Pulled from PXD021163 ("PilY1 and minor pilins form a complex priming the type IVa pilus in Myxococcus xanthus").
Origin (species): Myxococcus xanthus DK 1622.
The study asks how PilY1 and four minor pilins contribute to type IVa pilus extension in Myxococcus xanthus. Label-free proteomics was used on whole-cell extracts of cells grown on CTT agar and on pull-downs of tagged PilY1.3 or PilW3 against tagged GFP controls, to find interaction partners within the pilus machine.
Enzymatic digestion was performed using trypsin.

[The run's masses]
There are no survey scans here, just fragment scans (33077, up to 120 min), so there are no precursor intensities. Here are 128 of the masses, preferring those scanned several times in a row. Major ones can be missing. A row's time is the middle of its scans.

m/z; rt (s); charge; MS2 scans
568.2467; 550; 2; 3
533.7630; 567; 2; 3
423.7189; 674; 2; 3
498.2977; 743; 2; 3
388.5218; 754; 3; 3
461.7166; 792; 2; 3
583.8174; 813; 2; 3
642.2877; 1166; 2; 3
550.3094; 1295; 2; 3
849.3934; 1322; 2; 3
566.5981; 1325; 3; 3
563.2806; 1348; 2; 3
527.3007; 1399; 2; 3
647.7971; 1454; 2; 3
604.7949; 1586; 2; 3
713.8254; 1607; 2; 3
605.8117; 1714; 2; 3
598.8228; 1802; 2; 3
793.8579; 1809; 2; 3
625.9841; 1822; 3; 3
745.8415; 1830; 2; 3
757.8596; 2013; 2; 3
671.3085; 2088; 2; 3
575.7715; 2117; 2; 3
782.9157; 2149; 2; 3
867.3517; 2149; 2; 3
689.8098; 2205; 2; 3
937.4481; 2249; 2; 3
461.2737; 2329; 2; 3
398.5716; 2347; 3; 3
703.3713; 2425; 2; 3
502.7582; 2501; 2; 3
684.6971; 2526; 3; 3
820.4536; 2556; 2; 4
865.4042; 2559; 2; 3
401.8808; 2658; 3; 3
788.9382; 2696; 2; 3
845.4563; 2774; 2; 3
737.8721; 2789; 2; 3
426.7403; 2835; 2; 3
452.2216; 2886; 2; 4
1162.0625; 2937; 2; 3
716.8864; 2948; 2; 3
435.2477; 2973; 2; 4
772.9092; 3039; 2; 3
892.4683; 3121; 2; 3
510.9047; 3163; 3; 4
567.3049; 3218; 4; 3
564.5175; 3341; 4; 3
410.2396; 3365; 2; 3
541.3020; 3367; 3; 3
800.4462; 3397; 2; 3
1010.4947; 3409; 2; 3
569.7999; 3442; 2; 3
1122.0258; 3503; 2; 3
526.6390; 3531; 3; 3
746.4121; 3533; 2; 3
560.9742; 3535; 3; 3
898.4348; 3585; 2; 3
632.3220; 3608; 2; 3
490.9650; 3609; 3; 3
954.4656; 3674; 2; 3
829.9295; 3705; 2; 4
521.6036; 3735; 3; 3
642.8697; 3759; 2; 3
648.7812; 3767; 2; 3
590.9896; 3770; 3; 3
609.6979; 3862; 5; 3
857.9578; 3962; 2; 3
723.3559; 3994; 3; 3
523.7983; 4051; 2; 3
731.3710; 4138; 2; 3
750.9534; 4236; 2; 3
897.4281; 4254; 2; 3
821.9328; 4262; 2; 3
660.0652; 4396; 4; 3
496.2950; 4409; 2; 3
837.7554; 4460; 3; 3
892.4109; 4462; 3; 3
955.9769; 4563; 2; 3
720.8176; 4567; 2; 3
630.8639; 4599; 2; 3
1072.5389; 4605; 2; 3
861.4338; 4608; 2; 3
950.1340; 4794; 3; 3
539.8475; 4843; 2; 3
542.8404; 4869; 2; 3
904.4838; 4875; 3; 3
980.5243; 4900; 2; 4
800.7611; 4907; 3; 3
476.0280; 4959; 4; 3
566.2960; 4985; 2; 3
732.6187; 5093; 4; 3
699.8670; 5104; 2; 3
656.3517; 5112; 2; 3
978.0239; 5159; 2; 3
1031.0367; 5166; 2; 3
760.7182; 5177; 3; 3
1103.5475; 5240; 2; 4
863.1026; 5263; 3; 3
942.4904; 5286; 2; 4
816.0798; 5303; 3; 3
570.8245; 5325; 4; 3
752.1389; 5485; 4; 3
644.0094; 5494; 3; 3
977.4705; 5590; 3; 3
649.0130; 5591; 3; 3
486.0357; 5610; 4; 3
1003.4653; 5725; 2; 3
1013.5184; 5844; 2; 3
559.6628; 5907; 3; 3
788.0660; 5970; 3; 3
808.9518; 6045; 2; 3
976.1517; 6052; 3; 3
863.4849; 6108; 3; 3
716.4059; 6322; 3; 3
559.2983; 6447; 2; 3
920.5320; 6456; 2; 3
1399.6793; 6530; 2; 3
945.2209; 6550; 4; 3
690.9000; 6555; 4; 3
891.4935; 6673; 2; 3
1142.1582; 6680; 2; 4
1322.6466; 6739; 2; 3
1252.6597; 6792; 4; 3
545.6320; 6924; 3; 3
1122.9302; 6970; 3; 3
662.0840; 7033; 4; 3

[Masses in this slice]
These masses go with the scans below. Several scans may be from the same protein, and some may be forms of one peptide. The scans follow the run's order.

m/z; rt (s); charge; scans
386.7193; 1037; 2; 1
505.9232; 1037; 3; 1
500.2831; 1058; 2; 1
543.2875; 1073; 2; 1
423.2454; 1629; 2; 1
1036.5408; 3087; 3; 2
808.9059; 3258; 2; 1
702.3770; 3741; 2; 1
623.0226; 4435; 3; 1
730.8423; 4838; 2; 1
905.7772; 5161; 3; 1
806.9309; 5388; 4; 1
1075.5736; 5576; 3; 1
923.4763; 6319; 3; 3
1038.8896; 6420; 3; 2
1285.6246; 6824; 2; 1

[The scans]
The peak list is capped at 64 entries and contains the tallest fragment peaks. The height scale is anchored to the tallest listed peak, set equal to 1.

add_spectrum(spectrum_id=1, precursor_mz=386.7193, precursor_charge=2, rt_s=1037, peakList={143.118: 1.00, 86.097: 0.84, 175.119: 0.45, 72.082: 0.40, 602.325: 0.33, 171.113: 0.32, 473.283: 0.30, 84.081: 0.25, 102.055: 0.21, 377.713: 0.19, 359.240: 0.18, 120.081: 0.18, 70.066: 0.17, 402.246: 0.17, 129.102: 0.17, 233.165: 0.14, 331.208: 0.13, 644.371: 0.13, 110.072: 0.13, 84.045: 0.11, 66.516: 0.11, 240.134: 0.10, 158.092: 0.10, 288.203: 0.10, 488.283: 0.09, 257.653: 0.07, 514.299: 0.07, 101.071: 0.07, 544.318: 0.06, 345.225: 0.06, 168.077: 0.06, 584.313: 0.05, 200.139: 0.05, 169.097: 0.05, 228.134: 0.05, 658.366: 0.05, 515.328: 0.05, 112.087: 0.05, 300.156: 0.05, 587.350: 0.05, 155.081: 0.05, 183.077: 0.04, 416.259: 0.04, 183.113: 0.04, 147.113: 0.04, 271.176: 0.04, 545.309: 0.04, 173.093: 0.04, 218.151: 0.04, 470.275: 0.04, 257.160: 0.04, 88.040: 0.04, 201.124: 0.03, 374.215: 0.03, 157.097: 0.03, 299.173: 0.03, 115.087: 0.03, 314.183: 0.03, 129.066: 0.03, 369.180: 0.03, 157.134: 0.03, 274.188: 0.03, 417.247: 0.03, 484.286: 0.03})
Likeliest peptide: GLEAAGVR [99%]
Protein: 2,3,4,5-tetrahydropyridine-2-carboxylate N-succinyltransferase (MXAN_6779, Q1CXH7)
Matched peaks:
- y1+, 175.119
- y2+, 274.188
- y3+, 331.208
- y4+, 402.246
- y5+, 473.283
- y6+, 602.325
- b2+, 171.113
- b3+, 300.156
- y1-NH3+, 158.092
- y2-NH3+, 257.160
- y3-NH3+, 314.183
- y6-H2O+, 584.313
- a2+, 143.118
- parent-H2O++, 377.713
- internal AG-CO, 101.071
- internal AG, 129.066
- internal GV-CO, 129.102
- internal GV, 157.097
- internal AGV, 228.134
- internal AAGV, 299.173
- imm. V, 72.082
- imm. E-H2O, 84.045
- imm. L/I, 86.097
- imm. E, 102.055
- imm. R-NH3, 112.087

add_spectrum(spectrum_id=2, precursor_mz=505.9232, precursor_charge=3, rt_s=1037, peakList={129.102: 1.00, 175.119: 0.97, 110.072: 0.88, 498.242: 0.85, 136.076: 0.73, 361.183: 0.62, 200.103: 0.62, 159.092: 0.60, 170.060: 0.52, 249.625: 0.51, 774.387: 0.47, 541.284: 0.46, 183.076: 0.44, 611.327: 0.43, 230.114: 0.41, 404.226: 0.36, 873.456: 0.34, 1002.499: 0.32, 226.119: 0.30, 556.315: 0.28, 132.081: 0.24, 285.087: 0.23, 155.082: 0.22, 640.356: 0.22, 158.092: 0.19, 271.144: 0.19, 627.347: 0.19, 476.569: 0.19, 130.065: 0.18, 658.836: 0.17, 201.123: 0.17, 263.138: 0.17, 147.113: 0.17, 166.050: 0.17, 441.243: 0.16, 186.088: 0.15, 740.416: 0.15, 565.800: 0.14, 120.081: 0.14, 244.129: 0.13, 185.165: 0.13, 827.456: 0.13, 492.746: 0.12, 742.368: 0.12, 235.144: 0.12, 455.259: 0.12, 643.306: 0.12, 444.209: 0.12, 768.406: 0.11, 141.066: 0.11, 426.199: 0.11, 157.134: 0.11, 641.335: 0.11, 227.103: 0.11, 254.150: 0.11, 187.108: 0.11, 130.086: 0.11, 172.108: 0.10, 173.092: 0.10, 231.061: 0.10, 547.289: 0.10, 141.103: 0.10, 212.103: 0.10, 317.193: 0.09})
Likeliest peptide: AQADKEVYLHADR [99%]
Protein: Transport energizing protein TolR (tolR, Q1D0D2)
Matched peaks:
- y1+, 175.119
- y3+, 361.183
- y4+, 498.242
- y4++, 249.625
- y5+, 611.327
- y6+, 774.387
- y7+, 873.456
- y8+, 1002.499
- y9++, 565.800
- y11++, 658.836
- b2+, 200.103
- b6+, 643.306
- b7+, 742.368
- y1-NH3+, 158.092
- y8-H2O++, 492.746
- b2-NH3+, 183.076
- a2+, 172.108
- internal VY-CO, 235.144
- internal DK, 244.129
- internal VY, 263.138
- internal ADKE, 444.209
- imm. H, 110.072
- imm. Y, 136.076
Looks chimeric with: WDDDSEQVHSAAR [z=3] - y3+ 317.193, y4+ 404.226, y5+ 541.284, y6+ 640.356, y7+ 768.406

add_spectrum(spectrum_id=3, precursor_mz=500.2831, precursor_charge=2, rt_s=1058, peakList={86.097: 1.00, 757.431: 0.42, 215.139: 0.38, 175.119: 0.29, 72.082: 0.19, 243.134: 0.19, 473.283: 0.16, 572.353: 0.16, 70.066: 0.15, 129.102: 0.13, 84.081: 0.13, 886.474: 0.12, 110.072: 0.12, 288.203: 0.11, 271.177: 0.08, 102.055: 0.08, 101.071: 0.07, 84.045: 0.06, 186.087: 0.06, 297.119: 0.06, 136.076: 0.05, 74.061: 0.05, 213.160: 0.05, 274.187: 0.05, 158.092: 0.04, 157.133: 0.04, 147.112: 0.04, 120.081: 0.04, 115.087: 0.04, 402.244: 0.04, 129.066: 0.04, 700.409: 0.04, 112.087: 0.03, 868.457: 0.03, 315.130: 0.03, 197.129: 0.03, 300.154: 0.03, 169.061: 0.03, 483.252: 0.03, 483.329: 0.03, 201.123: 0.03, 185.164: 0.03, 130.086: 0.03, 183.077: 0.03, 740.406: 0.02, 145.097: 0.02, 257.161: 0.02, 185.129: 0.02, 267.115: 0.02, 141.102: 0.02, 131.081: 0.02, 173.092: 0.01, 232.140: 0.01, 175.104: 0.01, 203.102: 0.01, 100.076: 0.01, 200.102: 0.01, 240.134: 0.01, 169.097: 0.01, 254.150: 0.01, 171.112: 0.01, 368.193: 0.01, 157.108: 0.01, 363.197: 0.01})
Likeliest peptide: IEGQVAQVR [99%]
Protein: Peptidase, S1C (Protease Do) subfamily (MXAN_4006, Q1D587)
Matched peaks:
- y1+, 175.119
- y2+, 274.187
- y3+, 402.244
- y4+, 473.283
- y5+, 572.353
- y6+, 700.409
- y7+, 757.431
- y8+, 886.474
- b2+, 243.134
- b3+, 300.154
- y1-H2O+, 157.108
- y1-NH3+, 158.092
- y2-NH3+, 257.161
- y7-NH3+, 740.406
- y8-H2O+, 868.457
- a2+, 215.139
- internal VA, 171.112
- internal GQ, 186.087
- internal AQ, 200.102
- internal EGQ-H2O, 297.119
- internal EGQ, 315.130
- imm. V, 72.082
- imm. E-H2O, 84.045
- imm. L/I, 86.097
- imm. Q, 101.071
- imm. E, 102.055
- imm. R-NH3, 112.087

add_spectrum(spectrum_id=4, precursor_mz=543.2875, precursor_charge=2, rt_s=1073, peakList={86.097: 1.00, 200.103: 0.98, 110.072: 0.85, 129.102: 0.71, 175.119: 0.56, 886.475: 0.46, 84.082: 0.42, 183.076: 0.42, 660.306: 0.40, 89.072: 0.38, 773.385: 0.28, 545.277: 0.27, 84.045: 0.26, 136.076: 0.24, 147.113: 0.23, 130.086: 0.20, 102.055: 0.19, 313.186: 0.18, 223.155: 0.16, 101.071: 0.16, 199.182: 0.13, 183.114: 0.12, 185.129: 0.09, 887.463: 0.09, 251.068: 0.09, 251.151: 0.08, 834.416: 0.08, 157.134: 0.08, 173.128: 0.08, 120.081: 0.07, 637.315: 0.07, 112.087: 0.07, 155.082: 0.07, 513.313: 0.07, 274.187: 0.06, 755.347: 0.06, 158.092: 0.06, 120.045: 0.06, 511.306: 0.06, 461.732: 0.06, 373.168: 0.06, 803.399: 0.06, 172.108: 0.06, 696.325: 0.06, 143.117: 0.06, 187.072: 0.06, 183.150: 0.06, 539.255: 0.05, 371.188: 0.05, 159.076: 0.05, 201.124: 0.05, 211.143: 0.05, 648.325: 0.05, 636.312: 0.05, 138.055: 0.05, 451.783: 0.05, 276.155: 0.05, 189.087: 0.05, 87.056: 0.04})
Likeliest peptide: AQLLDNQQR [99%]
Protein: Peptidase, S1C (Protease Do) subfamily (MXAN_4006, Q1D587)
Matched peaks:
- y1+, 175.119
- y4+, 545.277
- y5+, 660.306
- y6+, 773.385
- y7+, 886.475
- b2+, 200.103
- b3+, 313.186
- y1-NH3+, 158.092
- b2-NH3+, 183.076
- a2+, 172.108
- imm. Q-NH3, 84.045
- imm. L/I, 86.097
- imm. N, 87.056
- imm. Q, 101.071
- imm. R-NH3, 112.087

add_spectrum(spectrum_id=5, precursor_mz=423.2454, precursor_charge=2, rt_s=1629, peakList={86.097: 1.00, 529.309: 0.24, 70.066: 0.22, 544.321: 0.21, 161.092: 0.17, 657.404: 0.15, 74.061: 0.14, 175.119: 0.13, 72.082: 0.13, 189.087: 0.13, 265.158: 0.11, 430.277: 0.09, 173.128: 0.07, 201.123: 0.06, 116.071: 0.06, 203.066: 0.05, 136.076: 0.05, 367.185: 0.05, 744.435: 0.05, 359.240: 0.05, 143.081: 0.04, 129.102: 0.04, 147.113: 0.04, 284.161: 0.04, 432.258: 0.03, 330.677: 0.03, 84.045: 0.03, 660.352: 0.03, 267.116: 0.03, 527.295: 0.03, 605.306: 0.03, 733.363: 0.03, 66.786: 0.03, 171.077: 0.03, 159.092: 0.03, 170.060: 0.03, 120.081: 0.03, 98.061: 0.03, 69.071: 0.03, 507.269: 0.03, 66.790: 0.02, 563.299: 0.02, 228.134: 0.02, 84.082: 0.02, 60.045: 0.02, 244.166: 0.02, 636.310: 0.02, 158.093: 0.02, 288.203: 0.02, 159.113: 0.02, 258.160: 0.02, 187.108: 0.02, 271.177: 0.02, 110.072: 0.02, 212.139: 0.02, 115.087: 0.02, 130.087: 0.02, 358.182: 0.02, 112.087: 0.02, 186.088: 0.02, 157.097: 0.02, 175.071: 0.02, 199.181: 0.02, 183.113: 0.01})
Likeliest peptide: TSLNAALR [99%]
Protein: 2,3,4,5-tetrahydropyridine-2-carboxylate N-succinyltransferase (MXAN_6779, Q1CXH7)
Matched peaks:
- y1+, 175.119
- y2+, 288.203
- y3+, 359.240
- y4+, 430.277
- y5+, 544.321
- y6+, 657.404
- y7+, 744.435
- b2+, 189.087
- y1-NH3+, 158.093
- y2-NH3+, 271.177
- y5-NH3+, 527.295
- b2-H2O+, 171.077
- b3-H2O+, 284.161
- a1+, 74.061
- a2+, 161.092
- internal AA-CO, 115.087
- internal AA, 143.081
- internal SL-CO, 173.128
- internal SL-H2O, 183.113
- internal NA, 186.088
- internal SL, 201.123
- internal LN, 228.134
- imm. S, 60.045
- imm. L/I, 86.097
- imm. R-NH3, 112.087

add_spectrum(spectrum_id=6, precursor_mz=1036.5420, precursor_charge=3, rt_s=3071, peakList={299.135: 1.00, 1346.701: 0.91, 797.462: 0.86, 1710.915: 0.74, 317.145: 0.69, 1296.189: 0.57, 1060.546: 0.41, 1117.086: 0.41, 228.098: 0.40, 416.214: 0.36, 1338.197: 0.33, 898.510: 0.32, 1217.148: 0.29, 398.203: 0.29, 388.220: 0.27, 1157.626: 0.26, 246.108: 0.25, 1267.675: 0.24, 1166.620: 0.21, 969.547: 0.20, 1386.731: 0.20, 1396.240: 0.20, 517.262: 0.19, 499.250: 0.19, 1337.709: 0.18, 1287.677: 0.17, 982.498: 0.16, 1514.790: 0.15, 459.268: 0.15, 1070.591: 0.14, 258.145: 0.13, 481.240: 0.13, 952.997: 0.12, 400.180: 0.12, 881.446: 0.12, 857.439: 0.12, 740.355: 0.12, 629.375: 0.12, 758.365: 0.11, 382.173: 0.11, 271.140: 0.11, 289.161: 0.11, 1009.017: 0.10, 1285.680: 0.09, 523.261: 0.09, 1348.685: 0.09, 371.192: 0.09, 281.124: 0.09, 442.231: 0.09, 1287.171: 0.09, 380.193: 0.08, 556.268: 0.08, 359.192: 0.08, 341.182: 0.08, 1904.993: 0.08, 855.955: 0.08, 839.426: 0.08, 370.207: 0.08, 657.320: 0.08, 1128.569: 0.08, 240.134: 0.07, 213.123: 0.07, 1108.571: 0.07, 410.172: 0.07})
Likeliest peptide: SASAVTGTTVISQGHPVQTQSTATPAGLAVNR [99%]
Protein: Lipoprotein (MXAN_7199, Q1CWB1)
Matched peaks:
- y2+, 289.161
- y4+, 459.268
- y6+, 629.375
- y8+, 797.462
- y9+, 898.510
- y10+, 969.547
- y11+, 1070.591
- y12+, 1157.626
- y13+, 1285.680
- y14+, 1386.731
- y15+, 1514.790
- y17+, 1710.915
- y17++, 855.955
- y19+, 1904.993
- y19++, 952.997
- y21++, 1060.546
- y22++, 1117.086
- y23++, 1166.620
- y24++, 1217.148
- y25++, 1267.675
- y26++, 1296.189
- y27++, 1346.701
- y28++, 1396.240
- b3+, 246.108
- b4+, 317.145
- b5+, 416.214
- b6+, 517.262
- y22-NH3++, 1108.571
- y26-H2O++, 1287.171
- y26-NH3++, 1287.677
- y27-H2O++, 1337.709
- y27-NH3++, 1338.197
- b3-H2O+, 228.098
- b4-H2O+, 299.135
- b5-H2O+, 398.203
- b6-H2O+, 499.250
- b7-H2O+, 556.268
- b8-H2O+, 657.320
- b9-H2O+, 758.365
- b10-H2O+, 857.439
- a5+, 388.220
- internal SAV-H2O, 240.134
- internal SAV, 258.145
- internal ATPA, 341.182
- internal SAVT, 359.192
- internal TATP, 371.192

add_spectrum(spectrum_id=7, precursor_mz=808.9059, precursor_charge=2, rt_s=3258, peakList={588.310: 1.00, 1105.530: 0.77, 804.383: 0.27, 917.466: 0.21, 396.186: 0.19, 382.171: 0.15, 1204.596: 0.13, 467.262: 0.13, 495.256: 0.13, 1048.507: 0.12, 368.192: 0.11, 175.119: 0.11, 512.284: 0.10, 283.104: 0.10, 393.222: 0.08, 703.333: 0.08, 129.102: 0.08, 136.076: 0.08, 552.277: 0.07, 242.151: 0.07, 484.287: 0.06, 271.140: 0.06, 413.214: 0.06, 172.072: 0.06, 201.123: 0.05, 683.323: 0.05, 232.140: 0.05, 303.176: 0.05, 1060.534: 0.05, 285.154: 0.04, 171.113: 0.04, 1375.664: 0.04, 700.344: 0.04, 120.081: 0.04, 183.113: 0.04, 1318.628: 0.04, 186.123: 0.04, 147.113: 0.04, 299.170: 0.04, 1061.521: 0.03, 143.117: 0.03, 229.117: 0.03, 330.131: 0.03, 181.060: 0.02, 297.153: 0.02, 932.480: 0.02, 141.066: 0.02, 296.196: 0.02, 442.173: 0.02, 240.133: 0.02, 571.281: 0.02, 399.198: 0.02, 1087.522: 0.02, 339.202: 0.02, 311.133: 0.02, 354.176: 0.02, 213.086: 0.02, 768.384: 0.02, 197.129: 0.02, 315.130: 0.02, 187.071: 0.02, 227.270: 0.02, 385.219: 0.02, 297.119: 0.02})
Likeliest peptide: AGIGNVGMITDPSTAGR [99%]
Protein: Transport energizing protein TolR (tolR, Q1D0D2)
Matched peaks:
- y1+, 175.119
- y2+, 232.140
- y3+, 303.176
- y6+, 588.310
- y7+, 703.333
- y8+, 804.383
- y9+, 917.466
- y10+, 1048.507
- y11+, 1105.530
- y12+, 1204.596
- y13+, 1318.628
- y14+, 1375.664
- b3+, 242.151
- b4+, 299.170
- b5+, 413.214
- b6+, 512.284
- b8+, 700.344
- y6-NH3+, 571.281
- y11-H2O+, 1087.522
- b5-NH3+, 396.186
- b6-NH3+, 495.256
- b7-NH3+, 552.277
- b8-NH3+, 683.323
- a5+, 385.219
- a6+, 484.287
- internal GI-CO, 143.117
- internal GI, 171.113
- internal GN, 172.072
- internal DP, 213.086
- internal GNV, 271.140
- internal IGN, 285.154

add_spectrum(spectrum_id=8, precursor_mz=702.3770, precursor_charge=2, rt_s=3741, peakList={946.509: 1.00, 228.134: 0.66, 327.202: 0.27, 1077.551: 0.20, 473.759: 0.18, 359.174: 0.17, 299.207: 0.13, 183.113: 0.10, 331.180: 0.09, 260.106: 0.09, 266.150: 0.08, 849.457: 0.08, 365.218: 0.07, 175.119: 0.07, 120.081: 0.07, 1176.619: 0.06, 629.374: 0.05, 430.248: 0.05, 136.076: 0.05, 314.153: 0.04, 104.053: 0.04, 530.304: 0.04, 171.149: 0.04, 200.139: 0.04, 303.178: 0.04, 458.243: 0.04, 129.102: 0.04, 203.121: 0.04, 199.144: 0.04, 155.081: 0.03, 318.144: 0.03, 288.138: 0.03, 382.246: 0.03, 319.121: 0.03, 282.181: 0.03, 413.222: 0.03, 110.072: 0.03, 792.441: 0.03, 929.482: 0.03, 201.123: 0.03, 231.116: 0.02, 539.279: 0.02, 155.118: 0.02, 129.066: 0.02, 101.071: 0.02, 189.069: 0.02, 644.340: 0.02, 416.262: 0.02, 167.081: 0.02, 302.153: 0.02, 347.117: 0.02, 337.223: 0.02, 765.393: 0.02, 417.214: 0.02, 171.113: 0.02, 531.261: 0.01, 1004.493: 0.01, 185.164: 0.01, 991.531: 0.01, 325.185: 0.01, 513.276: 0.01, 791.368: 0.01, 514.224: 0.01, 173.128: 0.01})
Likeliest peptide: GAVVMPGYVNIGAR [99%]
Protein: 2,3,4,5-tetrahydropyridine-2-carboxylate N-succinyltransferase (MXAN_6779, Q1CXH7)
Matched peaks:
- y1+, 175.119
- y3+, 303.178
- y4+, 416.262
- y5+, 530.304
- y6+, 629.374
- y7+, 792.441
- y8+, 849.457
- y9+, 946.509
- y9++, 473.759
- y10+, 1077.551
- y10++, 539.279
- y11+, 1176.619
- b2+, 129.066
- b3+, 228.134
- b4+, 327.202
- b5+, 458.243
- y5-NH3+, 513.276
- y9-NH3+, 929.482
- a2+, 101.071
- a3+, 200.139
- a4+, 299.207
- a5+, 430.248
- internal PG, 155.081
- internal AV, 171.113
- internal VV-CO, 171.149
- internal VV, 199.144
- internal VM-CO, 203.121
- internal VM, 231.116
- internal PGY, 318.144
- internal PGYV, 417.214
- internal PGYVNI, 644.340
- imm. M, 104.053
- imm. Y, 136.076

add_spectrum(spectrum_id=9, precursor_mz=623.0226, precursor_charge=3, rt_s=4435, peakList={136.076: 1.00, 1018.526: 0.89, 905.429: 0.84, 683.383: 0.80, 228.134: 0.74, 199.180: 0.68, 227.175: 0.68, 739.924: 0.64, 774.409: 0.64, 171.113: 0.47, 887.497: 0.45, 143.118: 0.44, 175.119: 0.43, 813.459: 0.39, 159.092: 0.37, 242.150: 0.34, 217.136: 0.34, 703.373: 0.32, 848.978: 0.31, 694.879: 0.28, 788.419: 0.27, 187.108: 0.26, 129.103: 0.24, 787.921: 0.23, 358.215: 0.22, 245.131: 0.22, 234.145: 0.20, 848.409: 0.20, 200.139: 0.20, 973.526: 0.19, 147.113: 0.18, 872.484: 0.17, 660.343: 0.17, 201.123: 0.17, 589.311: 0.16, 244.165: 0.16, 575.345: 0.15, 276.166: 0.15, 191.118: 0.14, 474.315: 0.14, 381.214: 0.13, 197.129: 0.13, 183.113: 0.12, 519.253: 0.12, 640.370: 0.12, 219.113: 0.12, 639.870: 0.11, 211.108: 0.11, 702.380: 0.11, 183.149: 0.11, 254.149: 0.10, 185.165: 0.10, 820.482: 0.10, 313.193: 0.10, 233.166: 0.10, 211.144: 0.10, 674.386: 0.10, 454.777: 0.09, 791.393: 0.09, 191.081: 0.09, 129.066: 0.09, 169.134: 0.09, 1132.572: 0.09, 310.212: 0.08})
Likeliest peptide: GLAFLSEQLAPARPLQR [99%]
Protein: Alanine racemase (alr, Q1CWF0)
Matched peaks:
- y1+, 175.119
- y8++, 454.777
- y10++, 575.345
- y11++, 639.870
- y12++, 683.383
- y13++, 739.924
- y14++, 813.459
- y15++, 848.978
- b2+, 171.113
- b3+, 242.150
- y7-NH3+, 820.482
- a2+, 143.118
- y11++ isotope, 640.370

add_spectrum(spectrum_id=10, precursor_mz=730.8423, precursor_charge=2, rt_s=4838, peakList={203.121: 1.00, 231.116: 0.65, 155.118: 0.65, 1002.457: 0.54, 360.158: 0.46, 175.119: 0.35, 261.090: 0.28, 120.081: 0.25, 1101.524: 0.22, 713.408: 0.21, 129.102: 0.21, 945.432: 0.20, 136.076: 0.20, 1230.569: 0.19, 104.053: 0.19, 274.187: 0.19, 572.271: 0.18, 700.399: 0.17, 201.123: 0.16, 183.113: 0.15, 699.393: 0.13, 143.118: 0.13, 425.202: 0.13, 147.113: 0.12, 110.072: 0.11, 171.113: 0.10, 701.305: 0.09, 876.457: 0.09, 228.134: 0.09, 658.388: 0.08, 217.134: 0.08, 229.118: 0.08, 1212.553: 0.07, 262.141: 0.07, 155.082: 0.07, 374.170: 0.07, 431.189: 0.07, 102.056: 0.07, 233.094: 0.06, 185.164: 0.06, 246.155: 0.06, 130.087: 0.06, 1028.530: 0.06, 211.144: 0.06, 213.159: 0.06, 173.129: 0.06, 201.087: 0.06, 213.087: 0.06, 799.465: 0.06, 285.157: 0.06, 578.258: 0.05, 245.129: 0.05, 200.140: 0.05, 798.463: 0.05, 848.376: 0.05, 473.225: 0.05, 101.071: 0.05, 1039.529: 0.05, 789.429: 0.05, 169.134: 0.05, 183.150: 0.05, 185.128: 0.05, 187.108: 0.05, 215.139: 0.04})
Likeliest peptide: VMEVGPFEFYDK [99%]
Protein: 2,3,4,5-tetrahydropyridine-2-carboxylate N-succinyltransferase (MXAN_6779, Q1CXH7)
Matched peaks:
- y1+, 147.113
- y2+, 262.141
- y3+, 425.202
- y4+, 572.271
- y5+, 701.305
- y6+, 848.376
- y7+, 945.432
- y7++, 473.225
- y8+, 1002.457
- y9+, 1101.524
- y10+, 1230.569
- b2+, 231.116
- b3+, 360.158
- y1-H2O+, 129.102
- y1-NH3+, 130.087
- y10-H2O+, 1212.553
- a2+, 203.121
- internal GP, 155.082
- internal EV-CO, 201.123
- internal PF-CO, 217.134
- internal EV, 229.118
- internal ME-CO, 233.094
- internal PF, 245.129
- internal ME, 261.090
- internal PFE, 374.170
- internal GPFE, 431.189
- imm. E, 102.056
- imm. M, 104.053
- imm. F, 120.081
- imm. Y, 136.076

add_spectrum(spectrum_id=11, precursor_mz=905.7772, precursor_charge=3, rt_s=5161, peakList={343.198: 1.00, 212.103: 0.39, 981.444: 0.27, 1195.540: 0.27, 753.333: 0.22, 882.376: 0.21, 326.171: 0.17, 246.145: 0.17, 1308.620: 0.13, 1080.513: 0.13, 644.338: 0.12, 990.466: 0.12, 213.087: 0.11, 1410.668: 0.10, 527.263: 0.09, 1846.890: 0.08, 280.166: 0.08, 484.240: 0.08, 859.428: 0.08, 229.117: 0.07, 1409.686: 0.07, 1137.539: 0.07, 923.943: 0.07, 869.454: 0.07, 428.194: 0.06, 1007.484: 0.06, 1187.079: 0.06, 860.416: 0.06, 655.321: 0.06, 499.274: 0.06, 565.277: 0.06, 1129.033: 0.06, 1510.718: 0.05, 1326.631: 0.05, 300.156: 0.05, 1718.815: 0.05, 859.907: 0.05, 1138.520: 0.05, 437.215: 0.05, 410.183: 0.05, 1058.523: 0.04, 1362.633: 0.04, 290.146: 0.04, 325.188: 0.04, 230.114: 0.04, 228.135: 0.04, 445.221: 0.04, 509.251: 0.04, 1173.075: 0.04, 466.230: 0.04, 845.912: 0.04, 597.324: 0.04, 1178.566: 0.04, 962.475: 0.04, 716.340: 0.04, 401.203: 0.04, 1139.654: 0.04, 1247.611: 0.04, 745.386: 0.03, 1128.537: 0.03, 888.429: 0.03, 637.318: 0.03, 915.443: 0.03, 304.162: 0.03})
Likeliest peptide: RISATDTNMKEDWAVGAPSWGVPNL [99%]
Protein: Lipoprotein (MXAN_7199, Q1CWB1)
Matched peaks:
- y2+, 246.145
- y3+, 343.198
- y8+, 869.454
- b6+, 644.338
- b7+, 745.386
- b8+, 859.428
- b9+, 990.466
- b11+, 1247.611
- b12+, 1362.633
- b15+, 1718.815
- b15++, 859.907
- b16++, 888.429
- b17+, 1846.890
- b17++, 923.943
- b21++, 1137.539
- b22++, 1187.079
- y2-H2O+, 228.135
- y2-NH3+, 229.117
- y3-H2O+, 325.188
- y3-NH3+, 326.171
- b17-NH3++, 915.443
- b19-NH3++, 1007.484
- b21-H2O++, 1128.537
- b21-NH3++, 1129.033
- b22-NH3++, 1178.566
- a9+, 962.475
- internal PN, 212.103
- internal PSWG, 428.194
- internal PSWGV, 527.263
- b15++ isotope, 860.416

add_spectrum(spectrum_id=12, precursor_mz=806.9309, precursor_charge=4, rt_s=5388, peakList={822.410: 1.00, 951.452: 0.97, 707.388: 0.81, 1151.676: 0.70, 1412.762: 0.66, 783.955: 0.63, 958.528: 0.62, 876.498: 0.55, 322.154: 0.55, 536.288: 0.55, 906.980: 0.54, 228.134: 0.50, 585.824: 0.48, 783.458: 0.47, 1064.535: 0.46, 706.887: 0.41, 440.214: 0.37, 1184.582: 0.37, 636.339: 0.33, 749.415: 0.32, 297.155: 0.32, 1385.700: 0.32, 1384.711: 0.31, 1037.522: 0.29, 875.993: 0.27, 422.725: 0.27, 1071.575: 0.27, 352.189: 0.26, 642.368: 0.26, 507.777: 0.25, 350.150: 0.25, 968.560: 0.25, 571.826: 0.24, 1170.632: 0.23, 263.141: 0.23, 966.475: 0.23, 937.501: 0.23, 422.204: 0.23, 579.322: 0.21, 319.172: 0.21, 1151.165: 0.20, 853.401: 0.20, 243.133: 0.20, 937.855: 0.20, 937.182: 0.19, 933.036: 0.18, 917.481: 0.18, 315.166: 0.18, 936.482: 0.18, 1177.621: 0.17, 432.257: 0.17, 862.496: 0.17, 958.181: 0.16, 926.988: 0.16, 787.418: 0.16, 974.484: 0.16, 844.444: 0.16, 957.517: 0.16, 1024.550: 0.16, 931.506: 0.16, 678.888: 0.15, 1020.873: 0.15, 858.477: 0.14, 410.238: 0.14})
Likeliest peptide: HVHLSGGVGLGGVLEPPSASPVIIEDGAFLGSR [99%]
Protein: 2,3,4,5-tetrahydropyridine-2-carboxylate N-succinyltransferase (MXAN_6779, Q1CXH7)
Matched peaks:
- y3+, 319.172
- y4+, 432.257
- y5+, 579.322
- y7+, 707.388
- y8+, 822.410
- y9+, 951.452
- y10+, 1064.535
- y11+, 1177.621
- y18++, 906.980
- b8+, 787.418
- b8+++, 263.141
- b9+, 844.444
- b9++, 422.725
- b10+, 957.517
- b11++, 507.777
- b12+, 1071.575
- b12++, 536.288
- b13+, 1170.632
- b13++, 585.824
- b14++, 642.368
- b15+, 1412.762
- b15++, 706.887
- b22++, 1024.550
- b20-H2O++, 917.481
- internal GLG, 228.134
- internal LE, 243.133
- internal LSGG, 315.166
- internal PPSAS, 440.214

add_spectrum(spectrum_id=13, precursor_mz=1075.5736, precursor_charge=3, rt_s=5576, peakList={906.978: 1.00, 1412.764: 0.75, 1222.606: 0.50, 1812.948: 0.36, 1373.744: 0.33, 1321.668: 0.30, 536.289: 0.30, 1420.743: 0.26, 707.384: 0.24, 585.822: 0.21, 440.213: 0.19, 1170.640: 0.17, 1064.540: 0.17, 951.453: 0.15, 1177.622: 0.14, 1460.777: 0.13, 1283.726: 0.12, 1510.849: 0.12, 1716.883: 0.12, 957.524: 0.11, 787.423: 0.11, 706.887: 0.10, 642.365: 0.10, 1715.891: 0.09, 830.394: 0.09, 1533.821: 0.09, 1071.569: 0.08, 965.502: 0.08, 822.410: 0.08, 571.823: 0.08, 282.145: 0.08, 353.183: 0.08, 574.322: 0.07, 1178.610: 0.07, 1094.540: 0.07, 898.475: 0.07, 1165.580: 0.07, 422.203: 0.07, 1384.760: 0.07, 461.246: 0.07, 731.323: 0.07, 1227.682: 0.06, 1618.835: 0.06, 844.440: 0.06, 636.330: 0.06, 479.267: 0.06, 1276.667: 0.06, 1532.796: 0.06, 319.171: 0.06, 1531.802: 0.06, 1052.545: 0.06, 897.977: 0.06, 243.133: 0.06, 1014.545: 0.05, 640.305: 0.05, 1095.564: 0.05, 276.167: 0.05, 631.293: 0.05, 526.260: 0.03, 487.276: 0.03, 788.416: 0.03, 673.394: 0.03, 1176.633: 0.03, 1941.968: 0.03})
Same neutral mass as scan 12, at another charge, but 3 min later. Recurring here: that scan's b15++, y3+, y7+, y8+, y9+, y10+, y11+ and y18++.
Likeliest peptide: HVHLSGGVGLGGVLEPPSASPVIIEDGAFLGSR [99%]
Protein: 2,3,4,5-tetrahydropyridine-2-carboxylate N-succinyltransferase (MXAN_6779, Q1CXH7)
Matched peaks:
- y3+, 319.171
- y7+, 707.384
- y8+, 822.410
- y9+, 951.453
- y10+, 1064.540
- y11+, 1177.622
- y13+, 1373.744
- y14+, 1460.777
- y15+, 1531.802
- y16+, 1618.835
- y17+, 1715.891
- y18+, 1812.948
- y18++, 906.978
- y19+, 1941.968
- b4+, 487.276
- b8+, 787.423
- b9+, 844.440
- b10+, 957.524
- b10++, 479.267
- b11+, 1014.545
- b12+, 1071.569
- b12++, 536.289
- b13+, 1170.640
- b13++, 585.822
- b14+, 1283.726
- b14++, 642.365
- b15+, 1412.764
- b15++, 706.887
- y18-H2O++, 897.977
- y18-NH3++, 898.475
- a15+, 1384.760
- internal LE, 243.133
- internal PPS, 282.145
- internal PPSA, 353.183
- internal PPSAS, 440.213
- y15+ isotope, 1532.796
- y17+ isotope, 1716.883
Looks chimeric with: AQSSDEIVVGAEYEVLANTR [z=2] - y2+ 276.167, y4+ 461.246, y6+ 673.394, b7+ 731.323, b8+ 830.394, y8+ 965.502, y9+ 1094.540, y10+ 1165.580, y11+ 1222.606, y12+ 1321.668, y13+ 1420.743, y14+ 1533.821

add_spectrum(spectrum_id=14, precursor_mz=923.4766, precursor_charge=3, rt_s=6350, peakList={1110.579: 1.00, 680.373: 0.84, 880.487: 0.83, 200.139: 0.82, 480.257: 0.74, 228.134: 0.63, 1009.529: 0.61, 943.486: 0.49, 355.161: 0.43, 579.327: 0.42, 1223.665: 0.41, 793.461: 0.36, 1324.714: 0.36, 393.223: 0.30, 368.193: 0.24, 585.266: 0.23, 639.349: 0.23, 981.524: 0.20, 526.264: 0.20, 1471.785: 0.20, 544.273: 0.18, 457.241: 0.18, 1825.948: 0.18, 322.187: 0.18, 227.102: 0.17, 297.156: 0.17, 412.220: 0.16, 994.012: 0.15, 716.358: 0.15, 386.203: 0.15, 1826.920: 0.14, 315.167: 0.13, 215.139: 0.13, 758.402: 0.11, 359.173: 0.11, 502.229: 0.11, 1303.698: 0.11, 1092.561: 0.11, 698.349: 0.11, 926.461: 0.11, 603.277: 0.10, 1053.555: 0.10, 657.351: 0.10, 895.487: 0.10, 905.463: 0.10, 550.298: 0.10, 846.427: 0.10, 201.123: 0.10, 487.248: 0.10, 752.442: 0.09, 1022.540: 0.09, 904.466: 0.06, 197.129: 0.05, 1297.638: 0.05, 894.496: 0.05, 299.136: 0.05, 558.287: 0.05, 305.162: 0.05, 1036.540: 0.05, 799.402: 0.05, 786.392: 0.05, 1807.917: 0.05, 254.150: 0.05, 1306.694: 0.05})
Likeliest peptide: NISAASITNAPEQFTLTESLTVSAFR [99%]
Protein: Lipoprotein (MXAN_7199, Q1CWB1)
Matched peaks:
- y2+, 322.187
- y3+, 393.223
- y4+, 480.257
- y5+, 579.327
- y6+, 680.373
- y7+, 793.461
- y8+, 880.487
- y9+, 1009.529
- y10+, 1110.579
- y11+, 1223.665
- y12+, 1324.714
- y13+, 1471.785
- y16+, 1825.948
- b2+, 228.134
- b3+, 315.167
- b4+, 386.203
- b5+, 457.241
- b6+, 544.273
- b7+, 657.351
- b8+, 758.402
- b10+, 943.486
- b13+, 1297.638
- y2-NH3+, 305.162
- y10-H2O+, 1092.561
- y12-H2O+, 1306.694
- y16-H2O+, 1807.917
- y16-H2O++, 904.466
- b3-H2O+, 297.156
- b4-H2O+, 368.193
- b6-H2O+, 526.264
- b7-H2O+, 639.349
- b10-NH3+, 926.461
- a2+, 200.139
- internal IT-H2O, 197.129
- internal IS, 201.123
- internal IT, 215.139
- internal PE, 227.102
- internal PEQ, 355.161
- internal PEQF, 502.229
- internal PEQFT, 603.277
- internal PEQFTL, 716.358

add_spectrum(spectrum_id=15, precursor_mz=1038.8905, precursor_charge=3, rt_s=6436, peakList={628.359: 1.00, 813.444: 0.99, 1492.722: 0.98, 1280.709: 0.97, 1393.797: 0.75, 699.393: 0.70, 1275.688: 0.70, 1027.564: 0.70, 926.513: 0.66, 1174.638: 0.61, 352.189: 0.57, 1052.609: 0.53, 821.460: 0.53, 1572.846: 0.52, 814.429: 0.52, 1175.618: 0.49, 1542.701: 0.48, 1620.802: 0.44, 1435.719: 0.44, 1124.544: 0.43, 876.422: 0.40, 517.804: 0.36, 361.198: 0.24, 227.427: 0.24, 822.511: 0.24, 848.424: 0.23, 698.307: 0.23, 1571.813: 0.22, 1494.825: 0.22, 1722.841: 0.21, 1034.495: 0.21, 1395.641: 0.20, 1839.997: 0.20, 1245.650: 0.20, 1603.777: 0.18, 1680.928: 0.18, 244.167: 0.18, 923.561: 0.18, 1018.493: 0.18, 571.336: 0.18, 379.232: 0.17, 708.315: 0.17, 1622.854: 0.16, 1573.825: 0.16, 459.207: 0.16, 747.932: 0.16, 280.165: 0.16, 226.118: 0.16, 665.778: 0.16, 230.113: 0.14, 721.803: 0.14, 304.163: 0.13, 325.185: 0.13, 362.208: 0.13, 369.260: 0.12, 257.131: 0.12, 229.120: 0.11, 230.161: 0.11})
Likeliest peptide: LRVPATLATELDITQGC[Carbamidomethyl]TFTLNAGPIWR [99%]
Protein: Lipoprotein (MXAN_7199, Q1CWB1)
Matched peaks:
- y2+, 361.198
- y4+, 571.336
- y5+, 628.359
- y6+, 699.393
- y7+, 813.444
- y8+, 926.513
- y9+, 1027.564
- y10+, 1174.638
- y11+, 1275.688
- y12+, 1435.719
- y13+, 1492.722
- y14+, 1620.802
- b3+, 369.260
- b8+, 822.511
- b9+, 923.561
- b10+, 1052.609
- b12+, 1280.709
- b13+, 1393.797
- b14+, 1494.825
- b14++, 747.932
- b17+, 1839.997
- y14-NH3+, 1603.777
- b10-H2O++, 517.804
- internal AGP, 226.118
- internal LD, 229.120
- internal TQ, 230.113
- internal FTL, 362.208
- internal TELD, 459.207

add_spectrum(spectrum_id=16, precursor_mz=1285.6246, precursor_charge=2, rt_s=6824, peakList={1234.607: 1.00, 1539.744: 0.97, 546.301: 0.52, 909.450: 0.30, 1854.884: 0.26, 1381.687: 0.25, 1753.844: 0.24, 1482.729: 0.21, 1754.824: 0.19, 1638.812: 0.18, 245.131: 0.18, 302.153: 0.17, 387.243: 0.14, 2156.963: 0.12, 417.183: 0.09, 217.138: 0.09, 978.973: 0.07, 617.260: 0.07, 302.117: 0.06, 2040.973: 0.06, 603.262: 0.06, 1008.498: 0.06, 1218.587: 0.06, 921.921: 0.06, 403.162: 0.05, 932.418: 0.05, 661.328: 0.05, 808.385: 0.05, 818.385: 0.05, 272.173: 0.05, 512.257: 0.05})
Likeliest peptide: LMGIDWTDVGTFPEVTFDGSNLR [90%]
Protein: Pentapeptide repeat domain protein (MXAN_3687, Q1D649)
Matched peaks:
- y5+, 546.301
- y6+, 661.328
- y7+, 808.385
- y8+, 909.450
- y9+, 1008.498
- y11+, 1234.607
- y12+, 1381.687
- y13+, 1482.729
- y14+, 1539.744
- y15+, 1638.812
- y16+, 1753.844
- y17+, 1854.884
- y18+, 2040.973
- b2+, 245.131
- b3+, 302.153
- b8+, 932.418
- b5-H2O+, 512.257
- a2+, 217.138
- internal DWT, 403.162
- internal MGID, 417.183

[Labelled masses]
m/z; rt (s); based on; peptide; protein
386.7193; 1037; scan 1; GLEAAGVR; 2,3,4,5-tetrahydropyridine-2-carboxylate N-succinyltransferase (Q1CXH7)
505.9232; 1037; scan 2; AQADKEVYLHADR; tolR
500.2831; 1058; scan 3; IEGQVAQVR; Peptidase, S1C (Protease Do) subfamily (Q1D587)
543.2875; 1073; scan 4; AQLLDNQQR; Peptidase, S1C (Protease Do) subfamily (Q1D587)
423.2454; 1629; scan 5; TSLNAALR; 2,3,4,5-tetrahydropyridine-2-carboxylate N-succinyltransferase (Q1CXH7)
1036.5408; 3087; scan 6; SASAVTGTTVISQGHPVQTQSTATPAGLAVNR; Lipoprotein (Q1CWB1)
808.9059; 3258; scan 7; AGIGNVGMITDPSTAGR; tolR
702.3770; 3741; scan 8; GAVVMPGYVNIGAR; 2,3,4,5-tetrahydropyridine-2-carboxylate N-succinyltransferase (Q1CXH7)
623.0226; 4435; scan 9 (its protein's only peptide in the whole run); GLAFLSEQLAPARPLQR; alr (rests on one peptide)
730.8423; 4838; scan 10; VMEVGPFEFYDK; 2,3,4,5-tetrahydropyridine-2-carboxylate N-succinyltransferase (Q1CXH7)
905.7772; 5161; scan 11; RISATDTNMKEDWAVGAPSWGVPNL; Lipoprotein (Q1CWB1)
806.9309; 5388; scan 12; HVHLSGGVGLGGVLEPPSASPVIIEDGAFLGSR; 2,3,4,5-tetrahydropyridine-2-carboxylate N-succinyltransferase (Q1CXH7)
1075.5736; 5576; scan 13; HVHLSGGVGLGGVLEPPSASPVIIEDGAFLGSR; 2,3,4,5-tetrahydropyridine-2-carboxylate N-succinyltransferase (Q1CXH7)
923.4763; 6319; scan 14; NISAASITNAPEQFTLTESLTVSAFR; Lipoprotein (Q1CWB1)
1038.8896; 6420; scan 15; LRVPATLATELDITQGC[Carbamidomethyl]TFTLNAGPIWR; Lipoprotein (Q1CWB1)
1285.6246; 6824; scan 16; LMGIDWTDVGTFPEVTFDGSNLR; Pentapeptide repeat domain protein (Q1D649)

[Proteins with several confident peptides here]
- Scans 1, 5, 8, 10, 12 and 13: 5 peptides of 2,3,4,5-tetrahydropyridine-2-carboxylate N-succinyltransferase (MXAN_6779, Q1CXH7). These scans cover residues 79-90, 96-103, 119-132, 154-186 and 267-274 of its 280 residues.
- Scans 2 and 7: 2 peptides of Transport energizing protein TolR (tolR, Q1D0D2). These scans cover residues 94-106 and 123-139 of its 153 residues.
- Scans 3 and 4: 2 peptides of Peptidase, S1C (Protease Do) subfamily (MXAN_4006, Q1D587). These scans cover residues 51-59 and 249-257 of its 440 residues.
- Scans 6, 11, 14 and 15: 4 peptides of Lipoprotein (MXAN_7199, Q1CWB1). These scans cover residues 203-234, 290-317, 360-385 and 625-649 of its 649 residues.